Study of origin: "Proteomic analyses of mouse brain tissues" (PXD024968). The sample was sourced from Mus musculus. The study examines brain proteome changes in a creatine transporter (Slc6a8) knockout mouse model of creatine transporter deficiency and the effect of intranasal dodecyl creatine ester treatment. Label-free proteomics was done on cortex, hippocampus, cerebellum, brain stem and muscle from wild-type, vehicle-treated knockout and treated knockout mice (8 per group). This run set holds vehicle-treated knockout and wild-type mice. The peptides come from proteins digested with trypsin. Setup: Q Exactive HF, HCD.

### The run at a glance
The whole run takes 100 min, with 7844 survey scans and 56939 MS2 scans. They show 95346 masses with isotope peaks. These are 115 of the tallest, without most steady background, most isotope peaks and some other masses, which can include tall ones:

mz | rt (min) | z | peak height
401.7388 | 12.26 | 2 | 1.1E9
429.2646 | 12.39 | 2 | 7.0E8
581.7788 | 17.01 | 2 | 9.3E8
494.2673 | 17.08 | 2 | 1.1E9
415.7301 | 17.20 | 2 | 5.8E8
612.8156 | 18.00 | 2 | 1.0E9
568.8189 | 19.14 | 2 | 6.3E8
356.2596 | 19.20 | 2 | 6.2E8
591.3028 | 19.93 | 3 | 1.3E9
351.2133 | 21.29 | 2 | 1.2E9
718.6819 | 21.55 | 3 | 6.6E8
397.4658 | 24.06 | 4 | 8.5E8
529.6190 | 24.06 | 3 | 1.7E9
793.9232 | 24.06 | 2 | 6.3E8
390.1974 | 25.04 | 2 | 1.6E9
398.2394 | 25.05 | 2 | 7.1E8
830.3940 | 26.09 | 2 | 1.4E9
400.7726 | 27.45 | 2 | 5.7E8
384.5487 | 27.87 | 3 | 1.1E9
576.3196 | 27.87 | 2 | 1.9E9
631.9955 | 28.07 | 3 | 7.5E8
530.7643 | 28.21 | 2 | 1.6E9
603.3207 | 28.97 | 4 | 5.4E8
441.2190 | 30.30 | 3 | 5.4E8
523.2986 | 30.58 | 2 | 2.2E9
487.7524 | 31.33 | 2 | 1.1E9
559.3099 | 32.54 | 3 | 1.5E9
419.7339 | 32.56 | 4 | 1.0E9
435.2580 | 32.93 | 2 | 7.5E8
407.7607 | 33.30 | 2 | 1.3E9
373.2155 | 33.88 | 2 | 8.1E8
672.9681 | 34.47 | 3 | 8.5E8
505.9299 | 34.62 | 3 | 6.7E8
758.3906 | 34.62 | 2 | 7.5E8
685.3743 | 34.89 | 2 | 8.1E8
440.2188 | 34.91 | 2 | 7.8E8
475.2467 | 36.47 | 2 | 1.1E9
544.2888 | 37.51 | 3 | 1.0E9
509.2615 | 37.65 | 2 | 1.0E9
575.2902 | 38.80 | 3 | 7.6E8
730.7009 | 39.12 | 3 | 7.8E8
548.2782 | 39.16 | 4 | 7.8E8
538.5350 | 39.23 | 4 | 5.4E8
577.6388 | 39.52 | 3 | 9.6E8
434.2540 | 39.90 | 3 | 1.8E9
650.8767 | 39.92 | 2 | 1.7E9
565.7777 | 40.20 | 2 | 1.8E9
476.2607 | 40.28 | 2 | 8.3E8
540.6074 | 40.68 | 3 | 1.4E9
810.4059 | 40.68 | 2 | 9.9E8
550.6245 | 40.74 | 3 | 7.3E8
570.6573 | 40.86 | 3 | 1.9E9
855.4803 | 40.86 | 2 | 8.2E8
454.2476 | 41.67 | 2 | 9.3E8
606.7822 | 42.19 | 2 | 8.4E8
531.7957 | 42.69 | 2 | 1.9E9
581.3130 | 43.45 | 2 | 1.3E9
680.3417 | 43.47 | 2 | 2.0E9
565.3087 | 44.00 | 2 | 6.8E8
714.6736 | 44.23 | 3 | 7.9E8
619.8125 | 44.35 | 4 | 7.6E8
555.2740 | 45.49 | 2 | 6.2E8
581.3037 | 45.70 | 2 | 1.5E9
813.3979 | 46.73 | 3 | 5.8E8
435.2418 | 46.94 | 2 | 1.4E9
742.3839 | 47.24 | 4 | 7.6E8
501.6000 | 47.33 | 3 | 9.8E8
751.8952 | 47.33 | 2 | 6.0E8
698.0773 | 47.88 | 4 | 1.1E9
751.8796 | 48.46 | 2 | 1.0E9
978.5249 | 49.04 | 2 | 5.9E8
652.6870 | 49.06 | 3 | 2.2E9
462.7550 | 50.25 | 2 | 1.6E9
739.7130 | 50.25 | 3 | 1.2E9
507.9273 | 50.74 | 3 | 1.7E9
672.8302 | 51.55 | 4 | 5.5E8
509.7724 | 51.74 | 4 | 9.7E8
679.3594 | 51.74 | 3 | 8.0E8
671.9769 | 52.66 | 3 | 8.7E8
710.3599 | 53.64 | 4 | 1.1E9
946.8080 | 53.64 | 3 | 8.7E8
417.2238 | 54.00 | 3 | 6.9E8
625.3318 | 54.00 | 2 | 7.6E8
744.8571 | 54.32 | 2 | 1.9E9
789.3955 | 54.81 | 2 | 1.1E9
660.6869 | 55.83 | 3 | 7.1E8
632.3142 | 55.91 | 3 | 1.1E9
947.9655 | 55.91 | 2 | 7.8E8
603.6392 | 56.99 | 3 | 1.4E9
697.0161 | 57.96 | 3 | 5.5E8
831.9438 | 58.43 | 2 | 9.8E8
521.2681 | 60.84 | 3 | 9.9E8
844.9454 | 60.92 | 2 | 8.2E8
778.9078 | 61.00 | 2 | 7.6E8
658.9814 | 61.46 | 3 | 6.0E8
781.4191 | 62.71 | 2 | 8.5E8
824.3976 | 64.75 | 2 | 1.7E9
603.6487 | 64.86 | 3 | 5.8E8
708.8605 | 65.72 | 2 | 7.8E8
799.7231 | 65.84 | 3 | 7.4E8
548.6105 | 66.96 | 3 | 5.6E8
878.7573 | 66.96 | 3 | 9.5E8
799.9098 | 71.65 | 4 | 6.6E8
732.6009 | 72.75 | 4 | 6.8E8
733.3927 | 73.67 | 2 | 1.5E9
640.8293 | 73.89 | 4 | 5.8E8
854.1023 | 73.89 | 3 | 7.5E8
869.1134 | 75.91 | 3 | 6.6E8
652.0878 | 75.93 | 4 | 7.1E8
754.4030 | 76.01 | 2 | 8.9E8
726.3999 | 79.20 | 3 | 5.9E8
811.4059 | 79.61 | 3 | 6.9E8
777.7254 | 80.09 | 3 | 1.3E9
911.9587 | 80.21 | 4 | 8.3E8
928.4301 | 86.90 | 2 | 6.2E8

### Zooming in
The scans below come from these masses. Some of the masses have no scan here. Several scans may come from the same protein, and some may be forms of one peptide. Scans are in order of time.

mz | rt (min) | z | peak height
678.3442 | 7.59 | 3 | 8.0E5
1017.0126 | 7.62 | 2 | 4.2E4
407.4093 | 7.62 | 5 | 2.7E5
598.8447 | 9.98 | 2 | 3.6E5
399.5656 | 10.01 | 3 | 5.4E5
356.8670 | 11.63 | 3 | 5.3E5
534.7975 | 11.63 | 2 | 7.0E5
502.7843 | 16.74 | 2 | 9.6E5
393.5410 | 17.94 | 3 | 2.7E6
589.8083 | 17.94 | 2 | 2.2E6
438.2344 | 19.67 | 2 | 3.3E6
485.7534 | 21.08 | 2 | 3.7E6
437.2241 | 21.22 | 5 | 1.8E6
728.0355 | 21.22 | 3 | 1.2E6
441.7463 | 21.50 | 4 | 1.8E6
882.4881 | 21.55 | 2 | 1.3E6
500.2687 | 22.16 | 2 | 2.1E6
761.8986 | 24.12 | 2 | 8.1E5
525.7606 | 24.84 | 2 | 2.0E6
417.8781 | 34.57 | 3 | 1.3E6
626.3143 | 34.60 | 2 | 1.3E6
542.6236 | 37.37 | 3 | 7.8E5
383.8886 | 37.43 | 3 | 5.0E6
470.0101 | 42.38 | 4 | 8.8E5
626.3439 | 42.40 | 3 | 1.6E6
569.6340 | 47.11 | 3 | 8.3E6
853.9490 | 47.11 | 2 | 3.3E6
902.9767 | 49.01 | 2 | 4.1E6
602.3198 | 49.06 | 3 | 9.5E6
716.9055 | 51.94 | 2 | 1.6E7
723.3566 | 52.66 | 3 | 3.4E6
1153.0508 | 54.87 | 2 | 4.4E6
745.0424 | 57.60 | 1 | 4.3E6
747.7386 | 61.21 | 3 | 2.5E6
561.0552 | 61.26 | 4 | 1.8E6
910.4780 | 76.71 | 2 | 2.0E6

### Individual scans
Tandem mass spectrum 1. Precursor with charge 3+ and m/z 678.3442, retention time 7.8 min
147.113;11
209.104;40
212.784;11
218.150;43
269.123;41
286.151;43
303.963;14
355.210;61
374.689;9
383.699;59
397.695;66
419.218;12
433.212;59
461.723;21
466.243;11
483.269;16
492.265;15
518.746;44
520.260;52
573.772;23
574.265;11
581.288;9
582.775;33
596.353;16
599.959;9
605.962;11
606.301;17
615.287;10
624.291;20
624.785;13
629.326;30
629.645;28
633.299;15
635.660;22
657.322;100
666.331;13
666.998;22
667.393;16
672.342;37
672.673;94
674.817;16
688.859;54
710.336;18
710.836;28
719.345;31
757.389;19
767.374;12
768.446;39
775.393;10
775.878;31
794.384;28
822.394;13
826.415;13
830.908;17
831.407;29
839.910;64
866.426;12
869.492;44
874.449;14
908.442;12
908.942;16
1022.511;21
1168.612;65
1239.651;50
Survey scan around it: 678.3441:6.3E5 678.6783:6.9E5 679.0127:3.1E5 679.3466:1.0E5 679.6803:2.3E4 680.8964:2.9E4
Leading candidate: ERPHHHAGNQTTALQHAK
Confidence: very strong, 99%
Competing matches: none in contention
Explained peaks:
ion	m/z
y1	147.113
HA internal	209.104
y2	218.150
b2-17	269.123
b2	286.151
y3	355.210
b6^2+	397.695
b7^2+	433.212
b8^2+	461.723
y4-17	466.243
y4	483.269
a4	492.265
b9^2+	518.746
b4	520.260
b10-18^2+	573.772
b10-17^2+	574.265
b10^2+	582.775
y5	596.353
b11-18^2+	624.291
b11-17^2+	624.785
a5	629.326
b11^2+	633.299
b5	657.322
y6	667.393
parent-18^3+	672.342
parent-17^3+	672.673
b12-18^2+	674.817
y13^2+	688.859
b13-18^2+	710.336
b13-17^2+	710.836
b13^2+	719.345
y14^2+	757.389
b14-17^2+	767.374
y7	768.446
b14^2+	775.878
b6	794.384
b15-18^2+	830.908
b15-17^2+	831.407
b15^2+	839.910
y8	869.492
y16^2+	874.449
b16^2+	908.442
b16^2+ iso1	908.942
y11	1168.612
y12	1239.651

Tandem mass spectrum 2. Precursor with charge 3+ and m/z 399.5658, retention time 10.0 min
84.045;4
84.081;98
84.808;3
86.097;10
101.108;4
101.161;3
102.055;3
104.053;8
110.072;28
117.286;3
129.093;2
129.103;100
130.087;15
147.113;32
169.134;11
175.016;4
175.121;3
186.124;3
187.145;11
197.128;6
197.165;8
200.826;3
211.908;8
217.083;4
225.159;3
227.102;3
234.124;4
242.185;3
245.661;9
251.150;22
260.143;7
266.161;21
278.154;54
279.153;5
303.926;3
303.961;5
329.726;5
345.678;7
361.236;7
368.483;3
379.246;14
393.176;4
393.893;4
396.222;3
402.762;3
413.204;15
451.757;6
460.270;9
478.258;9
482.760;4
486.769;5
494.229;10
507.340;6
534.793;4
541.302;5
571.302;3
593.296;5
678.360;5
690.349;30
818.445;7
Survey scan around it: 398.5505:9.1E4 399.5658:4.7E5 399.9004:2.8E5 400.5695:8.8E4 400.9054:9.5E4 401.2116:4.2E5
Leading candidate: KLHKPVTDMK
Confidence: very strong, 99%
Competing matches: none in contention
Explained peaks:
ion	m/z
imm. K-17	84.081
imm. L/I	86.097
a1	101.108
imm. M	104.053
imm. H	110.072
y1-18	129.103
y1-17	130.087
y1	147.113
PV-28 internal	169.134
PV internal	197.128
TD internal	217.083
b2-17	225.159
b2	242.185
b4-17^2+	245.661
LH internal	251.150
y2-18	260.143
HK internal	266.161
y2	278.154
y6^2+	345.678
b3-18	361.236
b3	379.246
y3	393.176
parent-17^3+	393.893
b7^2+	402.762
PVTD internal	413.204
b8-17^2+	451.757
b8^2+	460.270
y8^2+	478.258
y4	494.229
b4	507.340
y9^2+	534.793
y5	593.296
y6	690.349
y7	818.445

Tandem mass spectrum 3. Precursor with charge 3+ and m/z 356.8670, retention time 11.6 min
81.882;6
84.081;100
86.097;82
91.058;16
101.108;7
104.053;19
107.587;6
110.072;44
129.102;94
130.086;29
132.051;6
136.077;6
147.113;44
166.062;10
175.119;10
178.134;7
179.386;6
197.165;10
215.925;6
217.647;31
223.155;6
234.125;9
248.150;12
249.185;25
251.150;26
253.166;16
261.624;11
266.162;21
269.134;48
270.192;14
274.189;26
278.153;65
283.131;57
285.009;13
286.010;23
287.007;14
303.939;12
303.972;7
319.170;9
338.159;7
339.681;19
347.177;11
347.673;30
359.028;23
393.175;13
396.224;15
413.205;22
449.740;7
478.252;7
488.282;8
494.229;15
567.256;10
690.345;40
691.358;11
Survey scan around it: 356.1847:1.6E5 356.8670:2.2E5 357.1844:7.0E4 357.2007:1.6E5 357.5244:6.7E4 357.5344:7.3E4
Relative to scan 2, this peptide measures about 128.10 Da lighter. Recurring here: scan 2's y1, y2, y3, y4, y6 and y8^2+. Moved by the same mass, divided by the ion's charge: that scan's b3 to 251.150 (b2 here), b8^2+ to 396.224 (b7^2+ here).
Leading candidate: LHKPVTDMK
Confidence: very strong, 99%
Competing matches: none in contention
Explained peaks:
ion	m/z
imm. K-17	84.081
imm. L/I	86.097
imm. K	101.108
imm. M	104.053
imm. H	110.072
y1-18	129.102
y1-17	130.086
y1	147.113
a2	223.155
b2	251.150
y2	278.153
y8^3+	319.170
y3	393.175
b7^2+	396.224
PVTD internal	413.205
y8^2+	478.252
y4	494.229
y6	690.345

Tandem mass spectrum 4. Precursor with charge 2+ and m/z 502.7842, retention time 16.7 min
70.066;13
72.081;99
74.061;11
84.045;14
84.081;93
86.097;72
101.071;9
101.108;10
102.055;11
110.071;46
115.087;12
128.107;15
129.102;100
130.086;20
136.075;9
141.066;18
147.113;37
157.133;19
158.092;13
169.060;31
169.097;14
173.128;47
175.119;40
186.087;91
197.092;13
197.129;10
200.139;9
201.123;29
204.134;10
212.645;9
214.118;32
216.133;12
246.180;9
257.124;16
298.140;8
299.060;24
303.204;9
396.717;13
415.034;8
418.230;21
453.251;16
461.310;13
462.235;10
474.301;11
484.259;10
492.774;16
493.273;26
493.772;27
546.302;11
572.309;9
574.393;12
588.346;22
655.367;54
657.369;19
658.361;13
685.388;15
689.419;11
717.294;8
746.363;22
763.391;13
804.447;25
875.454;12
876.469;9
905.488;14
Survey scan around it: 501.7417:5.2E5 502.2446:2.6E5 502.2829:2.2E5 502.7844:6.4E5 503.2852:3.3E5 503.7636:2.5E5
Leading candidate: VTDDISKVK
Confidence: very strong, 99%
Competing matches: none in contention
Explained peaks:
ion	m/z
imm. V	72.081
imm. T	74.061
imm. K-17	84.081
imm. L/I	86.097
imm. K	101.108
y1-18	129.102
y1-17	130.086
y1	147.113
a2	173.128
b2	201.123
y2	246.180
b3-18	298.140
y8^2+	453.251
y4	461.310
y5	574.393
y6	689.419
y7	804.447
y8	905.488

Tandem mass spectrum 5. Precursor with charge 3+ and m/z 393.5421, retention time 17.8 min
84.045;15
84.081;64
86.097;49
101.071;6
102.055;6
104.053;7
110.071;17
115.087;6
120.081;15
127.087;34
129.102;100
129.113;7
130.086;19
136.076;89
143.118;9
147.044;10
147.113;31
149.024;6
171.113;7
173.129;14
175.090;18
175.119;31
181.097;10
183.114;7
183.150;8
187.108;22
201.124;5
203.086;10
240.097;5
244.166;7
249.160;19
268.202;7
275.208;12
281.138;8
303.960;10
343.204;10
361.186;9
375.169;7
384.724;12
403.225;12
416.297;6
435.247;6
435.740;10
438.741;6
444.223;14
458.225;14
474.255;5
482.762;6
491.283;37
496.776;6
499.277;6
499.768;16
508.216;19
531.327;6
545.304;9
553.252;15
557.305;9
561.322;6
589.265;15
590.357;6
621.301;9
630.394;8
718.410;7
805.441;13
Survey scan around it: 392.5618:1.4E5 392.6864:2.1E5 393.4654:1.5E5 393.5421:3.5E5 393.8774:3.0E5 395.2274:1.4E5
Leading candidate: DVKDMVSEKK
Confidence: very strong, 99%
Competing matches: none in contention
Explained peaks:
ion	m/z
imm. E-18	84.045
imm. K-17	84.081
imm. E	102.055
imm. M	104.053
y1-18	129.102
y1-17	130.086
y1	147.113
a2	187.108
y2	275.208
b4	458.225
y4-17	474.255
y8^2+	482.762
y4	491.283
b5	589.265
y5	590.357

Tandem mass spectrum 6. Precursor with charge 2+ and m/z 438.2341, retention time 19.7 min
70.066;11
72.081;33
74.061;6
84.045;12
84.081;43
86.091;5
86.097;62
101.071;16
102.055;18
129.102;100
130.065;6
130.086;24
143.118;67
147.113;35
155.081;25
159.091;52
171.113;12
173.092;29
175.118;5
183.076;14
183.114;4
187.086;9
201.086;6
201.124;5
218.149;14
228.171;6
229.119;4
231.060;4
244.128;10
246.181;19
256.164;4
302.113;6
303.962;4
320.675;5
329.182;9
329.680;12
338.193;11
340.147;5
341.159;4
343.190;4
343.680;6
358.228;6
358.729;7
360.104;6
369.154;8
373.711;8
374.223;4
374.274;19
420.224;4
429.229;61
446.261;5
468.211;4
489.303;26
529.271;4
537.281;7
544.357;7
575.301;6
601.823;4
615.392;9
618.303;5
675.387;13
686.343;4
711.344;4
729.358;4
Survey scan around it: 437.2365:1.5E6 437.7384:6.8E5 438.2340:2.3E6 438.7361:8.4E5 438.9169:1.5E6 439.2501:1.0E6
Leading candidate: EAWDKVK
Confidence: very strong, 99%
Competing matches: none in contention
Explained peaks:
ion	m/z
imm. V	72.081
imm. E-18	84.045
imm. K-17	84.081
a1	102.055
y1-18	129.102
y1-17	130.086
y1	147.113
imm. W	159.091
a2	173.092
b2-18	183.076
b2	201.086
y2-18	228.171
DK internal	244.128
y2	246.181
WD internal	302.113
y5-17^2+	329.680
y5^2+	338.193
b3-18	369.154
y6^2+	373.711
y3	374.274
parent-18^2+	429.229
y4	489.303
y5	675.387
b6-18	711.344
b6	729.358

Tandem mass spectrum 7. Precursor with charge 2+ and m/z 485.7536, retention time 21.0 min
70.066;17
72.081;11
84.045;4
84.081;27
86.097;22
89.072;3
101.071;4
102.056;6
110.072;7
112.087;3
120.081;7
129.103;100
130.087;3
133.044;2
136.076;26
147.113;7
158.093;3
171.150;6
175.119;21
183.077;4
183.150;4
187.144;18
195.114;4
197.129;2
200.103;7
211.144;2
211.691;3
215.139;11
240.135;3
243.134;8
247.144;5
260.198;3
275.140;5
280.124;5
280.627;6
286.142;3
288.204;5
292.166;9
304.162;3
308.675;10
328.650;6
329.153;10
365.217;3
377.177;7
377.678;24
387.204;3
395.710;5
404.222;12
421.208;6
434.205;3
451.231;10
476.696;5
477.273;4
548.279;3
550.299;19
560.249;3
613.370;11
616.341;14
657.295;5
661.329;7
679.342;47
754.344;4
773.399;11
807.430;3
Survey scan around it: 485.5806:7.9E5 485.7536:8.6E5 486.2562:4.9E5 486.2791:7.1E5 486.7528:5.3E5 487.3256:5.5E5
Leading candidate: YKEVFER
Confidence: very strong, 99%
Competing matches: none in contention
Explained peaks:
ion	m/z
imm. V	72.081
imm. E-18	84.045
imm. K-17	84.081
imm. E	102.056
imm. R-17	112.087
imm. F	120.081
imm. Y	136.076
y1-17	158.093
y1	175.119
b2-17	275.140
b2	292.166
y2	304.162
y6-17^2+	395.710
y6^2+	404.222
b3	421.208
y3-17	434.205
y3	451.231
y4	550.299
y5-18	661.329
y5	679.342
y6	807.430

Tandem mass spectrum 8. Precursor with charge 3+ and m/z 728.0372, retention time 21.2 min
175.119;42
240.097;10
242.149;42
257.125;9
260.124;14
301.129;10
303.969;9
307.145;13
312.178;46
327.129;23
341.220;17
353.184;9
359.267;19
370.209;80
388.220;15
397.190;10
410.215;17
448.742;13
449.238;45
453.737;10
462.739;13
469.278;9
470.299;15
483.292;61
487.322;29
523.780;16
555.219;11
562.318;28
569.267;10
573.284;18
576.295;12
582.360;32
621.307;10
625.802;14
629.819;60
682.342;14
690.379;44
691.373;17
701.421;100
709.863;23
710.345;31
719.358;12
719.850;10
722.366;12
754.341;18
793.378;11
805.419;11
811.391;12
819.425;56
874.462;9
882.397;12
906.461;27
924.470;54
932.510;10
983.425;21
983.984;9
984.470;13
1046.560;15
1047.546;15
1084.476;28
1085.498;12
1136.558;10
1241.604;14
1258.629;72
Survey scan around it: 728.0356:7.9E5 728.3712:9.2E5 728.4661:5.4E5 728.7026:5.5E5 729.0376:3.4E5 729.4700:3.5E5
Leading candidate: SKGHYHTIPDNLEQLHHR
Confidence: very strong, 99%
Competing matches: none in contention
Explained peaks:
ion	m/z
y1	175.119
QL internal	242.149
HY internal	301.129
y2	312.178
PDN internal	327.129
b7-18^2+	397.190
b4	410.215
y3	449.238
b8-18^2+	453.737
b8^2+	462.739
y8^2+	523.780
y4	562.318
b5	573.284
y10-17^2+	621.307
b11^2+	625.802
y10^2+	629.819
b12^2+	682.342
y5	690.379
b6	710.345
parent-17^3+	722.366
b7-18	793.378
y13^2+	805.419
b7	811.391
y6	819.425
b8-18	906.461
b8	924.470
y7	932.510
y16^2+	983.984
y8	1046.560
b10	1136.558
y10-17	1241.604
y10	1258.629

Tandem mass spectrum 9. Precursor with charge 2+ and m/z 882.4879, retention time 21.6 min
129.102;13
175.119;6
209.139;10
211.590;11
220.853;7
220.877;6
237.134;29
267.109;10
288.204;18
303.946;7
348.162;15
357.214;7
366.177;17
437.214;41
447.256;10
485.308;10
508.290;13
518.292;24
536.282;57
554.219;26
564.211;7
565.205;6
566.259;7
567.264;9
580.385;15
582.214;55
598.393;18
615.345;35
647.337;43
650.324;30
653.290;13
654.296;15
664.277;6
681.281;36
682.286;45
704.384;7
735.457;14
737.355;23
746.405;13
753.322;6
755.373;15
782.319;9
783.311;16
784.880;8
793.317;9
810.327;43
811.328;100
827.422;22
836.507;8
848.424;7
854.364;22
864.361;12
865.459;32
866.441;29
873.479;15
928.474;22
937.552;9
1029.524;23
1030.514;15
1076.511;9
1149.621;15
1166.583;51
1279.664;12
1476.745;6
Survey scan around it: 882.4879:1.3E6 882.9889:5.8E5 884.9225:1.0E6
Leading candidate: LKDKIHTTPDTPEIR
Confidence: very strong, 98%
Competing matches: none in contention
Explained peaks:
ion	m/z
y1	175.119
y2	288.204
b3	357.214
HTTP internal	437.214
b4	485.308
b5-18	580.385
b5	598.393
y5	615.345
y12^2+	704.384
b6	735.457
y7	827.422
b7	836.507
parent-18^2+	873.479
y8	928.474
b8	937.552
y9	1029.524
b10	1149.621
y10	1166.583
y11	1279.664

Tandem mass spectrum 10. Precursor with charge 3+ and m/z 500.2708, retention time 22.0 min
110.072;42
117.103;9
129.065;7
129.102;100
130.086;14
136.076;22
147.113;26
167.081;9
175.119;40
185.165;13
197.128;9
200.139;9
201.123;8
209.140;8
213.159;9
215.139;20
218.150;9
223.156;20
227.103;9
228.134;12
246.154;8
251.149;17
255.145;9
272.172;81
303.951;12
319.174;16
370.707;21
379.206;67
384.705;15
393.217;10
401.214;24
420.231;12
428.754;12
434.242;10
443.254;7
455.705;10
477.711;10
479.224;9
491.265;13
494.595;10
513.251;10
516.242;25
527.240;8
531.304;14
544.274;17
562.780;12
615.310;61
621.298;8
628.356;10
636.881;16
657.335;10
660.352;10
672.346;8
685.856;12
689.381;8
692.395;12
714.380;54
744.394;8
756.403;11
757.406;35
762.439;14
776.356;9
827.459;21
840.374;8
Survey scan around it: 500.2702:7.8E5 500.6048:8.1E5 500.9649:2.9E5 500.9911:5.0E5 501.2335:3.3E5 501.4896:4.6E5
Leading candidate: KDKYHLVVDEPR
Confidence: very strong, 99%
Competing matches: none in contention
Explained peaks:
ion	m/z
imm. H	110.072
imm. Y	136.076
y1	175.119
b2-17	227.103
y2-17	255.145
y2	272.172
b6-17^2+	384.705
b6^2+	393.217
y3	401.214
b7-17^2+	434.242
parent-17^3+	494.595
y4	516.242
y5	615.310
b5	672.346
y11^2+	685.856
y6	714.380
y7	827.459

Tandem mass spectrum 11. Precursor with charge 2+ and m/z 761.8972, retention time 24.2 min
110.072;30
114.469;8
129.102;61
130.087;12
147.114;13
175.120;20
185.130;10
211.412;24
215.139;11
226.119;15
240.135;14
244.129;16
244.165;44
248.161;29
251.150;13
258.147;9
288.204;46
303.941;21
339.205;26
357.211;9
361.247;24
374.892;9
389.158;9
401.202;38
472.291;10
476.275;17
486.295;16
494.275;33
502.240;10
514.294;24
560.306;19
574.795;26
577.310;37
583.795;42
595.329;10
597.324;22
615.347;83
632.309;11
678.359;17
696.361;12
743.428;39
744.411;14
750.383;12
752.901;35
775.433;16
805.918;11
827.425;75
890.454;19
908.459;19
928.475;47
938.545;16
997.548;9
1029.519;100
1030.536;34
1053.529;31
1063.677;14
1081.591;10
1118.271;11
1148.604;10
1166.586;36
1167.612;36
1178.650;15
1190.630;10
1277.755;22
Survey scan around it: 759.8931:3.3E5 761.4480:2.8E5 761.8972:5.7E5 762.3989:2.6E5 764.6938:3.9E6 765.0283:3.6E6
Against scan 9, this peptide measures about 241.18 Da lighter. Shared peaks include that scan's y1, y2, y5, y7, y8, y9 and y10. Shifted by that mass: scan 9's b4 to 244.129 (b2 here), b5 to 357.211 (b3 here), b6 to 494.275 (b4 here), b7 to 595.329 (b5 here), b8 to 696.361 (b6 here).
Leading candidate: DKIHTTPDTPEIR
Confidence: very strong, 99%
Competing matches: none in contention
Explained peaks:
ion	m/z
imm. H	110.072
y1	175.120
b2-18	226.119
b2	244.129
IH internal	251.150
y2	288.204
b3-18	339.205
b3	357.211
b4	494.275
y4	514.294
y10-18^2+	574.795
b5-18	577.310
y10^2+	583.795
b5	595.329
y5-18	597.324
y5	615.347
b6-18	678.359
b6	696.361
parent-18^2+	752.901
y7	827.425
b8-18	890.454
b8	908.459
y8	928.475
y9	1029.519
y10	1166.586

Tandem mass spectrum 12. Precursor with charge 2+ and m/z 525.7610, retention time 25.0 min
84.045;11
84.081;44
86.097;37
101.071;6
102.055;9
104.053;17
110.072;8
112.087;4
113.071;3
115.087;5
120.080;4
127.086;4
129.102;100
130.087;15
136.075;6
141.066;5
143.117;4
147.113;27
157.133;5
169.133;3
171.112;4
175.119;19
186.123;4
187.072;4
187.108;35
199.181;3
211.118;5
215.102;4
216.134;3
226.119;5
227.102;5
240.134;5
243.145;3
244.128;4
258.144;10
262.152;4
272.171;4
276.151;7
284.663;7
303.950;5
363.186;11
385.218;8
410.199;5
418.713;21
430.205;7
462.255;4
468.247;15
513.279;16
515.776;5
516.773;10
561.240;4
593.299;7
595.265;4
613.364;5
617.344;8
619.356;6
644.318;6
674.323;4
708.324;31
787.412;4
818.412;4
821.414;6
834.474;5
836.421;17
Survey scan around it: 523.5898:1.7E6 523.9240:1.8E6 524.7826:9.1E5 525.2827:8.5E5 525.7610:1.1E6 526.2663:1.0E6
Against scan 5, this peptide measures about 128.10 Da lighter. Shared peaks include scan 5's y1. Moved by the same mass, divided by the ion's charge: scan 5's y4 to 363.186 (y3 here), y5 to 462.255 (y4 here), y8^2+ to 418.713 (y7^2+ here).
Leading candidate: DVKDMVSEK
Confidence: very strong, 99%
Competing matches: none in contention
Explained peaks:
ion	m/z
imm. E-18	84.045
imm. K-17	84.081
imm. E	102.055
imm. M	104.053
y1-18	129.102
y1-17	130.087
y1	147.113
a2	187.108
b2	215.102
y2-18	258.144
y2	276.151
y3	363.186
y7-17^2+	410.199
y7^2+	418.713
y4	462.255
y8^2+	468.247
y5	593.299
y6	708.324
y7-18	818.412
y7	836.421

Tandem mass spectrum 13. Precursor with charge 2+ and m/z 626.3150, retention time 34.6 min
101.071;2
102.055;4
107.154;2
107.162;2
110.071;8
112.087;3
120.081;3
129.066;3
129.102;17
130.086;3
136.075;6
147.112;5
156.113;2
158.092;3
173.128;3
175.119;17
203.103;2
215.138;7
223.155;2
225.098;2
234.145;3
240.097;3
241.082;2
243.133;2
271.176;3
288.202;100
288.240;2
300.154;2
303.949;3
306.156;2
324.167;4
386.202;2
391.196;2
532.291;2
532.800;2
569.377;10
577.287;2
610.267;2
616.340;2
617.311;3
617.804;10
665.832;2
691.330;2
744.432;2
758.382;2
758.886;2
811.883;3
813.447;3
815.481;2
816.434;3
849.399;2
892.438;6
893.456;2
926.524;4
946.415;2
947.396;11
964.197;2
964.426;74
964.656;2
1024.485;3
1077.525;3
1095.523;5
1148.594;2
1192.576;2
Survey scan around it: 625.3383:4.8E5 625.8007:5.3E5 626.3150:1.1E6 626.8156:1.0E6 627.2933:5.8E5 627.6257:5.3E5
Leading candidate: RAYWNASDLR
Confidence: very strong, 99%
Competing matches: none in contention
Explained peaks:
ion	m/z
imm. R-17	112.087
imm. Y	136.075
y1-17	158.092
y1	175.119
y2-17	271.176
y2	288.202
y3-17	386.202
b4	577.287
parent-18^2+	617.311
parent-17^2+	617.804
b5	691.330
b7	849.399
b8-18	946.415
b8-17	947.396
b8	964.426
y8	1024.485
y9	1095.523

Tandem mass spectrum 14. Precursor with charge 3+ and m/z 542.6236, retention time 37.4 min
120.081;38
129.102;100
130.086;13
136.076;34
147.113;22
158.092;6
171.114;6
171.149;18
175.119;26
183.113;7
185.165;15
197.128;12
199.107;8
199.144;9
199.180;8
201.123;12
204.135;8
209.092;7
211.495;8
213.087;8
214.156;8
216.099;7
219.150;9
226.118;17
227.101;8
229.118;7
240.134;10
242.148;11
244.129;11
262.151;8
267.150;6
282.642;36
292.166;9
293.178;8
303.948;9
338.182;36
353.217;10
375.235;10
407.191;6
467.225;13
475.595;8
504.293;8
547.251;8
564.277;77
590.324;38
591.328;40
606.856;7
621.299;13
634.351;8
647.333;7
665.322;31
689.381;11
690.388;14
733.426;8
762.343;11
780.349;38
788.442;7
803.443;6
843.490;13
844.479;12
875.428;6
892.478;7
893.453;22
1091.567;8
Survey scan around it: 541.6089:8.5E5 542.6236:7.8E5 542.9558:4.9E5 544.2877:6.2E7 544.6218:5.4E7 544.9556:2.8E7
Leading candidate: DKYKVVLDTPEYR
Confidence: very strong, 98%
Competing matches: none in contention
Explained peaks:
ion	m/z
imm. Y	136.076
y1-17	158.092
TP-28 internal	171.114
VV-28 internal	171.149
y1	175.119
TP internal	199.107
VV internal	199.144
LD-28 internal	201.123
b2-18	226.118
b2-17	227.101
LD internal	229.118
b2	244.129
y4^2+	282.642
KY internal	292.166
y2	338.182
b3	407.191
y3	467.225
y4-17	547.251
y4	564.277
b5	634.351
y5	665.322
b6	733.426
y6-18	762.343
y6	780.349
y7-18	875.428
y9	1091.567

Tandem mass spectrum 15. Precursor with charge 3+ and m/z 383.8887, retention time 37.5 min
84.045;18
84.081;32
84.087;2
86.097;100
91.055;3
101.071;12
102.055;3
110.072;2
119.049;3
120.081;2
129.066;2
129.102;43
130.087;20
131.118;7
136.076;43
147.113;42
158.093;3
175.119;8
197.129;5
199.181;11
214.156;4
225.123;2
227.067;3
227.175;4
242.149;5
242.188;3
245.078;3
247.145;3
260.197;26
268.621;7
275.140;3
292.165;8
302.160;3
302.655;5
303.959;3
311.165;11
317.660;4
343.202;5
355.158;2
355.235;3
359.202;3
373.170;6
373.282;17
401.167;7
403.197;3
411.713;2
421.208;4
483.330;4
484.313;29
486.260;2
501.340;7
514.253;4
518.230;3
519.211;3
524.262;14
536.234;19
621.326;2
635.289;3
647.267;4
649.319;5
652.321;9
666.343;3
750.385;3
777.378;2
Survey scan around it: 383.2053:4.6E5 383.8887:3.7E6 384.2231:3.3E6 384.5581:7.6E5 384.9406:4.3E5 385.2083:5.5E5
Leading candidate: YKEDLQILK
Confidence: very strong, 99%
Competing matches: none in contention
Explained peaks:
ion	m/z
imm. E-18	84.045
imm. K-17	84.081
imm. L/I	86.097
imm. Q	101.071
imm. E	102.055
y1-18	129.102
y1-17	130.087
imm. Y	136.076
y1	147.113
IL-28 internal	199.181
LQ-28 internal	214.156
ED-18 internal	227.067
IL internal	227.175
LQ internal	242.149
y2-18	242.188
ED internal	245.078
y2	260.197
b4^2+	268.621
b2-17	275.140
b2	292.165
KED-18 internal	355.158
LQI internal	355.235
KED internal	373.170
y3	373.282
b3-18	403.197
b3	421.208
y4-18	483.330
y4-17	484.313
y4	501.340
b4-18	518.230
b4-17	519.211
b4	536.234
a5	621.326
b5	649.319
b6	777.378

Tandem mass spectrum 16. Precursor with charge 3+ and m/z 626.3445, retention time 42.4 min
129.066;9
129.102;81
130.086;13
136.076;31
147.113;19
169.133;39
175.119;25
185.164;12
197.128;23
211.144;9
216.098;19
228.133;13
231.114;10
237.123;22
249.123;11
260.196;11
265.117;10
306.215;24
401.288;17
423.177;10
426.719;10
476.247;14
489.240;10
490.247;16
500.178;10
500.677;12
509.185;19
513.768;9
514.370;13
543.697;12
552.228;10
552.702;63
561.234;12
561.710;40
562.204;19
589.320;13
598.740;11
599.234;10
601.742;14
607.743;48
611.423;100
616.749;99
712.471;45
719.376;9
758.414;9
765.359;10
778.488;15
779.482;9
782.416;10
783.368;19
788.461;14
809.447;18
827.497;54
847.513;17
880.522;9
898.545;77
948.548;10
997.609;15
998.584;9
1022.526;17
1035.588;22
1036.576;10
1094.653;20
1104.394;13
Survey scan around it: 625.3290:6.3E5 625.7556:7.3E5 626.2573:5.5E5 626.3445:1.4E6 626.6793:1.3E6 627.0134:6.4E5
Leading candidate: M[Oxidation]KDKYTPVADTPILIR
Confidence: very strong, 99%
Competing matches: none in contention
Explained peaks:
ion	m/z
imm. Y	136.076
y1	175.119
y5^2+	306.215
y3	401.288
b8^2+	490.247
y4	514.370
y5	611.423
y6	712.471
b6-64	719.376
b6-18	765.359
b6	783.368
y7	827.497
y8-18	880.522
y9	997.609
y10	1094.653

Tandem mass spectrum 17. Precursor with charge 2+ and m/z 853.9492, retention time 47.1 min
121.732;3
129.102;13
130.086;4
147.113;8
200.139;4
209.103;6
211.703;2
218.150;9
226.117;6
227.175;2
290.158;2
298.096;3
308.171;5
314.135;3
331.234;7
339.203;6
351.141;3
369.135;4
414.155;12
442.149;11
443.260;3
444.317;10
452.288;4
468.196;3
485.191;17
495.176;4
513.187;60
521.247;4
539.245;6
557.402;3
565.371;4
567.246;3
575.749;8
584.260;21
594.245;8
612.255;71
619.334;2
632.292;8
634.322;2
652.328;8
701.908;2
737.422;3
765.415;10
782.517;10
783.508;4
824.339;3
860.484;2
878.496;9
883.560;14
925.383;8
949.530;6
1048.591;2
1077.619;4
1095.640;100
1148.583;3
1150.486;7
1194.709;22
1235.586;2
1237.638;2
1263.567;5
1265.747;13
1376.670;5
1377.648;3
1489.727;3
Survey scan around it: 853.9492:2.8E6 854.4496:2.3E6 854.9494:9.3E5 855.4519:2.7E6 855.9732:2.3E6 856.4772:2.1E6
Leading candidate: GSC[Carbamidomethyl]HAVPDTPQILLAK
Confidence: very strong, 99%
Competing matches: none in contention
Explained peaks:
ion	m/z
y1-18	129.102
y1-17	130.086
y1	147.113
y2-18	200.139
HA internal	209.103
y2	218.150
PQ internal	226.117
IL internal	227.175
C[Carbamidomethyl]H internal	298.096
HAV internal	308.171
PDT internal	314.135
y3	331.234
PQI internal	339.203
C[Carbamidomethyl]HA internal	369.135
a4	414.155
b4	442.149
y4	444.317
PQIL internal	452.288
a5	485.191
b5-18	495.176
b5	513.187
PDTPQ internal	539.245
y5	557.402
PQILL internal	565.371
b11^2+	575.749
a6	584.260
b6-18	594.245
b6	612.255
b12^2+	632.292
PDTPQI internal	652.328
y13^2+	701.908
y7	782.517
b8	824.339
y8	883.560
b9	925.383
y10	1095.640
b11	1150.486
y11	1194.709
a12	1235.586
b12	1263.567
y12	1265.747
b13	1376.670

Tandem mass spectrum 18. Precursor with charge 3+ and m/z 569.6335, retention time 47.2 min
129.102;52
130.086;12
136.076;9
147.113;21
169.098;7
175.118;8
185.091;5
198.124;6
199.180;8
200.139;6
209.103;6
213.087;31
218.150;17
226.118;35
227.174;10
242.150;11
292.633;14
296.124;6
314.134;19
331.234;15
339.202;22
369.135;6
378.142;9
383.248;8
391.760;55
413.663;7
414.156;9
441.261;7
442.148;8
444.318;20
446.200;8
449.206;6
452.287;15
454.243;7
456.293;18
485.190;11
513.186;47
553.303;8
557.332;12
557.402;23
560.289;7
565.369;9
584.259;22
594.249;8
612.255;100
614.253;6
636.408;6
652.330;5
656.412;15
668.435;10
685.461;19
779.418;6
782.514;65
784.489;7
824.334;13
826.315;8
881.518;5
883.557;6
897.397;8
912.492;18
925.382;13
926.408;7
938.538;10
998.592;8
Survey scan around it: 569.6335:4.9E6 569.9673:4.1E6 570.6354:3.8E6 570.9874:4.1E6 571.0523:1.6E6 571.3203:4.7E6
The same neutral mass as scan 17, at another charge and at about the same time. Shared peaks include that scan's b9, y1, y2, y3, y4, y5, y7 and y8.
Leading candidate: GSC[Carbamidomethyl]HAVPDTPQILLAK
Confidence: very strong, 99%
Competing matches: none in contention
Explained peaks:
ion	m/z
y1-18	129.102
y1-17	130.086
y1	147.113
PD-28 internal	185.091
PQ-28 internal	198.124
IL-28 internal	199.180
y2-18	200.139
HA internal	209.103
PD internal	213.087
y2	218.150
PQ internal	226.118
IL internal	227.174
QI internal	242.150
PDT-18 internal	296.124
PDT internal	314.134
y3	331.234
PQI internal	339.202
C[Carbamidomethyl]HA internal	369.135
y7-17^2+	383.248
y7^2+	391.760
a4	414.156
b4	442.148
y4	444.318
PQIL internal	452.287
a5	485.190
b5	513.186
y5	557.402
PQILL internal	565.369
a6	584.259
b6-18	594.249
b6	612.255
PQILLA internal	636.408
PDTPQI internal	652.330
y6-17	668.435
y6	685.461
y7	782.514
b8	824.334
y8	883.557
b9	925.382
y9	998.592

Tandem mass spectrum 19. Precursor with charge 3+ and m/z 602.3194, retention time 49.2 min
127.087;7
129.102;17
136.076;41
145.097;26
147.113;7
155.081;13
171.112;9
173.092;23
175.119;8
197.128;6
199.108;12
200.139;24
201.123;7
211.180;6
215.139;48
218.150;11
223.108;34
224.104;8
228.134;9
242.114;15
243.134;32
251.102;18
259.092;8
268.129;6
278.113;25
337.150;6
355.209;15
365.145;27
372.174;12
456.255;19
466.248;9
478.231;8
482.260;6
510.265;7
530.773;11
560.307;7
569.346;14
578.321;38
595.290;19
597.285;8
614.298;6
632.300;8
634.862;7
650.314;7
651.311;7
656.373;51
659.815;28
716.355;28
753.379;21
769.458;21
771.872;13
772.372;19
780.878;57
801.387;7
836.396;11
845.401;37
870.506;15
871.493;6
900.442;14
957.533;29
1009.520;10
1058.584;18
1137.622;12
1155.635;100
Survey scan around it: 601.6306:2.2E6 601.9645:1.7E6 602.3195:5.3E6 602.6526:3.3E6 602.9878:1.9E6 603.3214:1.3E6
Leading candidate: ATSYNLPTSTLSLTHAK
Confidence: very strong, 99%
Competing matches: none in contention
Explained peaks:
ion	m/z
y1-18	129.102
imm. Y	136.076
a2	145.097
y1	147.113
b2-18	155.081
PT-28 internal	171.112
b2	173.092
TL-18 internal	197.128
PT internal	199.108
y2-18	200.139
y2-17	201.123
TL internal	215.139
y2	218.150
SY-28 internal	223.108
NL internal	228.134
b3-18	242.114
SY internal	251.102
YN internal	278.113
y3	355.209
SYN internal	365.145
y4	456.255
SYNL internal	478.231
y11^2+	578.321
b6-18	632.300
y12^2+	634.862
b6	650.314
y6	656.373
y7	769.458
y8	870.506
y9	957.533
y10	1058.584
y11-18	1137.622
y11	1155.635

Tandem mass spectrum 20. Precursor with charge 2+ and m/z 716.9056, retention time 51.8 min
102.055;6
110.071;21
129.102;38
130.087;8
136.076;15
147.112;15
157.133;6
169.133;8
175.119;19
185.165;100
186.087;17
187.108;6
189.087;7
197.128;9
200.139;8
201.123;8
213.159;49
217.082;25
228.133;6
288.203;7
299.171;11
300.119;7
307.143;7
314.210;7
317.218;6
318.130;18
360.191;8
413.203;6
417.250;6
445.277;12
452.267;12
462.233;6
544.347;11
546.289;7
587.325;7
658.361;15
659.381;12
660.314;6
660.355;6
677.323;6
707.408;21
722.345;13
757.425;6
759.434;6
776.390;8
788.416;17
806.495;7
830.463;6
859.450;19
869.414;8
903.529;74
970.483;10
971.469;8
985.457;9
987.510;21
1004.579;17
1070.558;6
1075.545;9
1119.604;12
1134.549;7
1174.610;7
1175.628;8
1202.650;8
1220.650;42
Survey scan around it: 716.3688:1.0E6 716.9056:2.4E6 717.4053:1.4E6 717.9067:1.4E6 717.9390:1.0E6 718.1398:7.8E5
Leading candidate: LVTDTPVYVQAVK
Confidence: very strong, 99%
Competing matches: none in contention
Explained peaks:
ion	m/z
y1-18	129.102
y1-17	130.087
imm. Y	136.076
y1	147.112
PV-28 internal	169.133
a2	185.165
TD-28 internal	189.087
PV internal	197.128
VQ-28 internal	200.139
VT internal	201.123
b2	213.159
TD internal	217.082
VQ internal	228.133
VQA internal	299.171
TDT-18 internal	300.119
b3	314.210
y3	317.218
TDT internal	318.130
PVY internal	360.191
DTPV internal	413.203
y4	445.277
y8^2+	452.267
YVQA internal	462.233
y5	544.347
y6	707.408
y8	903.529
y9	1004.579
y10	1119.604
y11-18	1202.650
y11	1220.650

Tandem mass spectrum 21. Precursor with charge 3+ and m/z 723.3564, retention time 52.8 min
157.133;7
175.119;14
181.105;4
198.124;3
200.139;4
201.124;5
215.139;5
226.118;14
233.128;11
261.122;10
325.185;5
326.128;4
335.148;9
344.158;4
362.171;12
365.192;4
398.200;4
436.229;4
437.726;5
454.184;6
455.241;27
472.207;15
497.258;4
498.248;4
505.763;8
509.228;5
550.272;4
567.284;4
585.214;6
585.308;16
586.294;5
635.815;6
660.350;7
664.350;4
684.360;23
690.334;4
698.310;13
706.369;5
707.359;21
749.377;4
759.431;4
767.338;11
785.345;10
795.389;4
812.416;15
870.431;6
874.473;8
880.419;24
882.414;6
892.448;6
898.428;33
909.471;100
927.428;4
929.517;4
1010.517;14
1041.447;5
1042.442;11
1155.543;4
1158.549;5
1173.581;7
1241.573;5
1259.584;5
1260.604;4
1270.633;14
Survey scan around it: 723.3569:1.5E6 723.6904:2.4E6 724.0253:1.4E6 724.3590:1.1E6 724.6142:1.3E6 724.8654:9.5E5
Leading candidate: MQGHMISLPYTPQVLHC[Carbamidomethyl]R
Confidence: very strong, 99%
Competing matches: none in contention
Explained peaks:
ion	m/z
y1	175.119
PQ-28 internal	198.124
IS internal	201.124
PQ internal	226.118
PY-28 internal	233.128
PY internal	261.122
PQV internal	325.185
GHM internal	326.128
y2	335.148
PYT-18 internal	344.158
PYT internal	362.171
y6-17^2+	398.200
b4	454.184
y7^2+	455.241
y3	472.207
b9^2+	498.248
y8^2+	505.763
y4-18	567.284
y10^2+	635.815
y5	684.360
b6	698.310
b7-18	767.338
b7	785.345
y6-17	795.389
y6	812.416
a8	870.431
b8-18	880.419
y7-17	892.448
b8	898.428
y7	909.471
y8	1010.517
b10	1158.549
y9	1173.581
b11-18	1241.573
b11	1259.584
y10	1270.633

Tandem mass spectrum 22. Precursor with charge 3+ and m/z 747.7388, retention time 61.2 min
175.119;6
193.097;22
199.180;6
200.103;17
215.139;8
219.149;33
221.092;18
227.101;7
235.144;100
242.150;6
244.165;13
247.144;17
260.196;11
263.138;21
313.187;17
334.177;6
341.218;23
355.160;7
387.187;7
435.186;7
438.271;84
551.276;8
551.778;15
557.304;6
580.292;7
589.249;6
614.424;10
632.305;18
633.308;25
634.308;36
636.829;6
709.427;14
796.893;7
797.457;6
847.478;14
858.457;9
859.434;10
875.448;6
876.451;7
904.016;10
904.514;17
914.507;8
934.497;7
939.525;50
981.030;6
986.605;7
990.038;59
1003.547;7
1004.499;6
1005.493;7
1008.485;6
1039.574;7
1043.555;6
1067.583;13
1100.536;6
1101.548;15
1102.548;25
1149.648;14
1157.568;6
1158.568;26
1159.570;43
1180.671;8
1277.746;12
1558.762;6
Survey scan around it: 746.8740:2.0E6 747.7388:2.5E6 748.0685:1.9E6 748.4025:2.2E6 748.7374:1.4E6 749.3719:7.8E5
Leading candidate: YVGDITSDIKYKEDLQILK
Confidence: very strong, 99%
Competing matches: none in contention
Explained peaks:
ion	m/z
a2	235.144
y2	260.196
b2	263.138
GDIT internal	387.187
b4	435.186
y5	614.424
y14^2+	847.478
y15^2+	904.016
y15^2+ iso1	904.514
y17-18^2+	981.030
y8	986.605
y17^2+	990.038
y18^2+	1039.574
y9	1149.648
y10	1277.746

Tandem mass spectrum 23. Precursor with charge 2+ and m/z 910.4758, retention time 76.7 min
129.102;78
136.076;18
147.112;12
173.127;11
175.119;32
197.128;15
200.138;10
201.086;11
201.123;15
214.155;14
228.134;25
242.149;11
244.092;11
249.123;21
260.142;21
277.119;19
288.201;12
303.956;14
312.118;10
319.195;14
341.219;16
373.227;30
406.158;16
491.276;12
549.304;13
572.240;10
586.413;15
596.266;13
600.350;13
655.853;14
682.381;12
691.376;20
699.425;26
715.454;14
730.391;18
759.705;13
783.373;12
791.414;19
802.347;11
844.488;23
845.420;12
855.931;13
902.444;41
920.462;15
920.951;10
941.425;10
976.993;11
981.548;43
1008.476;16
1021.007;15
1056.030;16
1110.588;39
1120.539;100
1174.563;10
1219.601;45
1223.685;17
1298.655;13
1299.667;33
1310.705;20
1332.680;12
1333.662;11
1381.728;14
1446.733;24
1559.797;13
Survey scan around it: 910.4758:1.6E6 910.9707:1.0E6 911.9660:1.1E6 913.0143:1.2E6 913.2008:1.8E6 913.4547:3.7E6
Leading candidate: MKINIVPDMVEMVTAK selected as M+1
Confidence: very strong, 99%
Competing matches: none in contention
Explained peaks:
ion	m/z
y1-18	129.102
y1	147.112
y2-18	200.138
y2-17	201.123
b2	260.142
y3	319.195
INI internal	341.219
b3	373.227
y5	549.304
PDMVE internal	572.240
b5	600.350
b6	699.425
y10	1120.539
y11	1219.601
y12	1332.680
y13	1446.733
y14	1559.797

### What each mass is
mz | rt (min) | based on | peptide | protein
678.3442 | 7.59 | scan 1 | ERPHHHAGNQTTALQHAK | Neb
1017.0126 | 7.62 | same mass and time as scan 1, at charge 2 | ERPHHHAGNQTTALQHAK | Neb
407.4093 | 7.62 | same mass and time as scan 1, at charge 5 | ERPHHHAGNQTTALQHAK | Neb
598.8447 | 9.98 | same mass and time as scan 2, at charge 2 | KLHKPVTDMK | Neb
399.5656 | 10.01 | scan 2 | KLHKPVTDMK | Neb
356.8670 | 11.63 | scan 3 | LHKPVTDMK | Neb
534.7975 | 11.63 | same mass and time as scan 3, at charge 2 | LHKPVTDMK | Neb
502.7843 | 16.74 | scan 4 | VTDDISKVK | Neb
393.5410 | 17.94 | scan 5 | DVKDMVSEKK | Neb
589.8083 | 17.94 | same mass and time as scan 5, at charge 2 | DVKDMVSEKK | Neb
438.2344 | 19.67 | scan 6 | EAWDKVK | Neb
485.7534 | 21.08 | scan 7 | YKEVFER | Neb
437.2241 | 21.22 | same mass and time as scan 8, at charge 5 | SKGHYHTIPDNLEQLHHR | Neb
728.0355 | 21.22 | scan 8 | SKGHYHTIPDNLEQLHHR | Neb
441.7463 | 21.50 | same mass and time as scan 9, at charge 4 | LKDKIHTTPDTPEIR | Neb
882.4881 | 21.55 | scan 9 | LKDKIHTTPDTPEIR | Neb
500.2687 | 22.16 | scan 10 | KDKYHLVVDEPR | Neb
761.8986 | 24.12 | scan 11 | DKIHTTPDTPEIR | Neb
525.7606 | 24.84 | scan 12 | DVKDMVSEK | Neb
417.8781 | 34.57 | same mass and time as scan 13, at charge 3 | RAYWNASDLR | Neb
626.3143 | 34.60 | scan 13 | RAYWNASDLR | Neb
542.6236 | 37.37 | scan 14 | DKYKVVLDTPEYR | Neb
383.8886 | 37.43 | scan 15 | YKEDLQILK | Neb
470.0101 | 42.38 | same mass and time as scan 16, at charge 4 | M[Oxidation]KDKYTPVADTPILIR | Neb
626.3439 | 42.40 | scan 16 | M[Oxidation]KDKYTPVADTPILIR | Neb
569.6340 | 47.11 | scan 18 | GSC[Carbamidomethyl]HAVPDTPQILLAK | Neb
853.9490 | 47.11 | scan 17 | GSC[Carbamidomethyl]HAVPDTPQILLAK | Neb
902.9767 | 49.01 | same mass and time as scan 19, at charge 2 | ATSYNLPTSTLSLTHAK | Neb
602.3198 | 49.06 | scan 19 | ATSYNLPTSTLSLTHAK | Neb
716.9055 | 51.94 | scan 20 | LVTDTPVYVQAVK | Neb
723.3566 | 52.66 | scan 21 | MQGHMISLPYTPQVLHC[Carbamidomethyl]R | Neb
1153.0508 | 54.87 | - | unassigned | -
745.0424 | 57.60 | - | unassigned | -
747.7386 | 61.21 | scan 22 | YVGDITSDIKYKEDLQILK | Neb
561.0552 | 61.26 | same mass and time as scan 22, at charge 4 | YVGDITSDIKYKEDLQILK | Neb
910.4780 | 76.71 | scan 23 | MKINIVPDMVEMVTAK selected as M+1 | Neb

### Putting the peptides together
- Scans 1, 2, 3, 4, 5, 6, 7, 8, 9, 10, 11, 12, 13, 14, 15, 16, 17, 18, 19, 20, 21, 22 and 23: 22 peptides of Nebulin (Neb, A0A571BF58). These scans cover residues 5430-5453, 5511-5526, 5616-5628, 5752-5766, 5787-5823, 5859-5871, 5927-5954, 5962-5977, 5980-5989, 6016-6024, 6095-6101, 6138-6149, 6385-6400, 6597-6606 and 6633-6650 of its 7523 residues.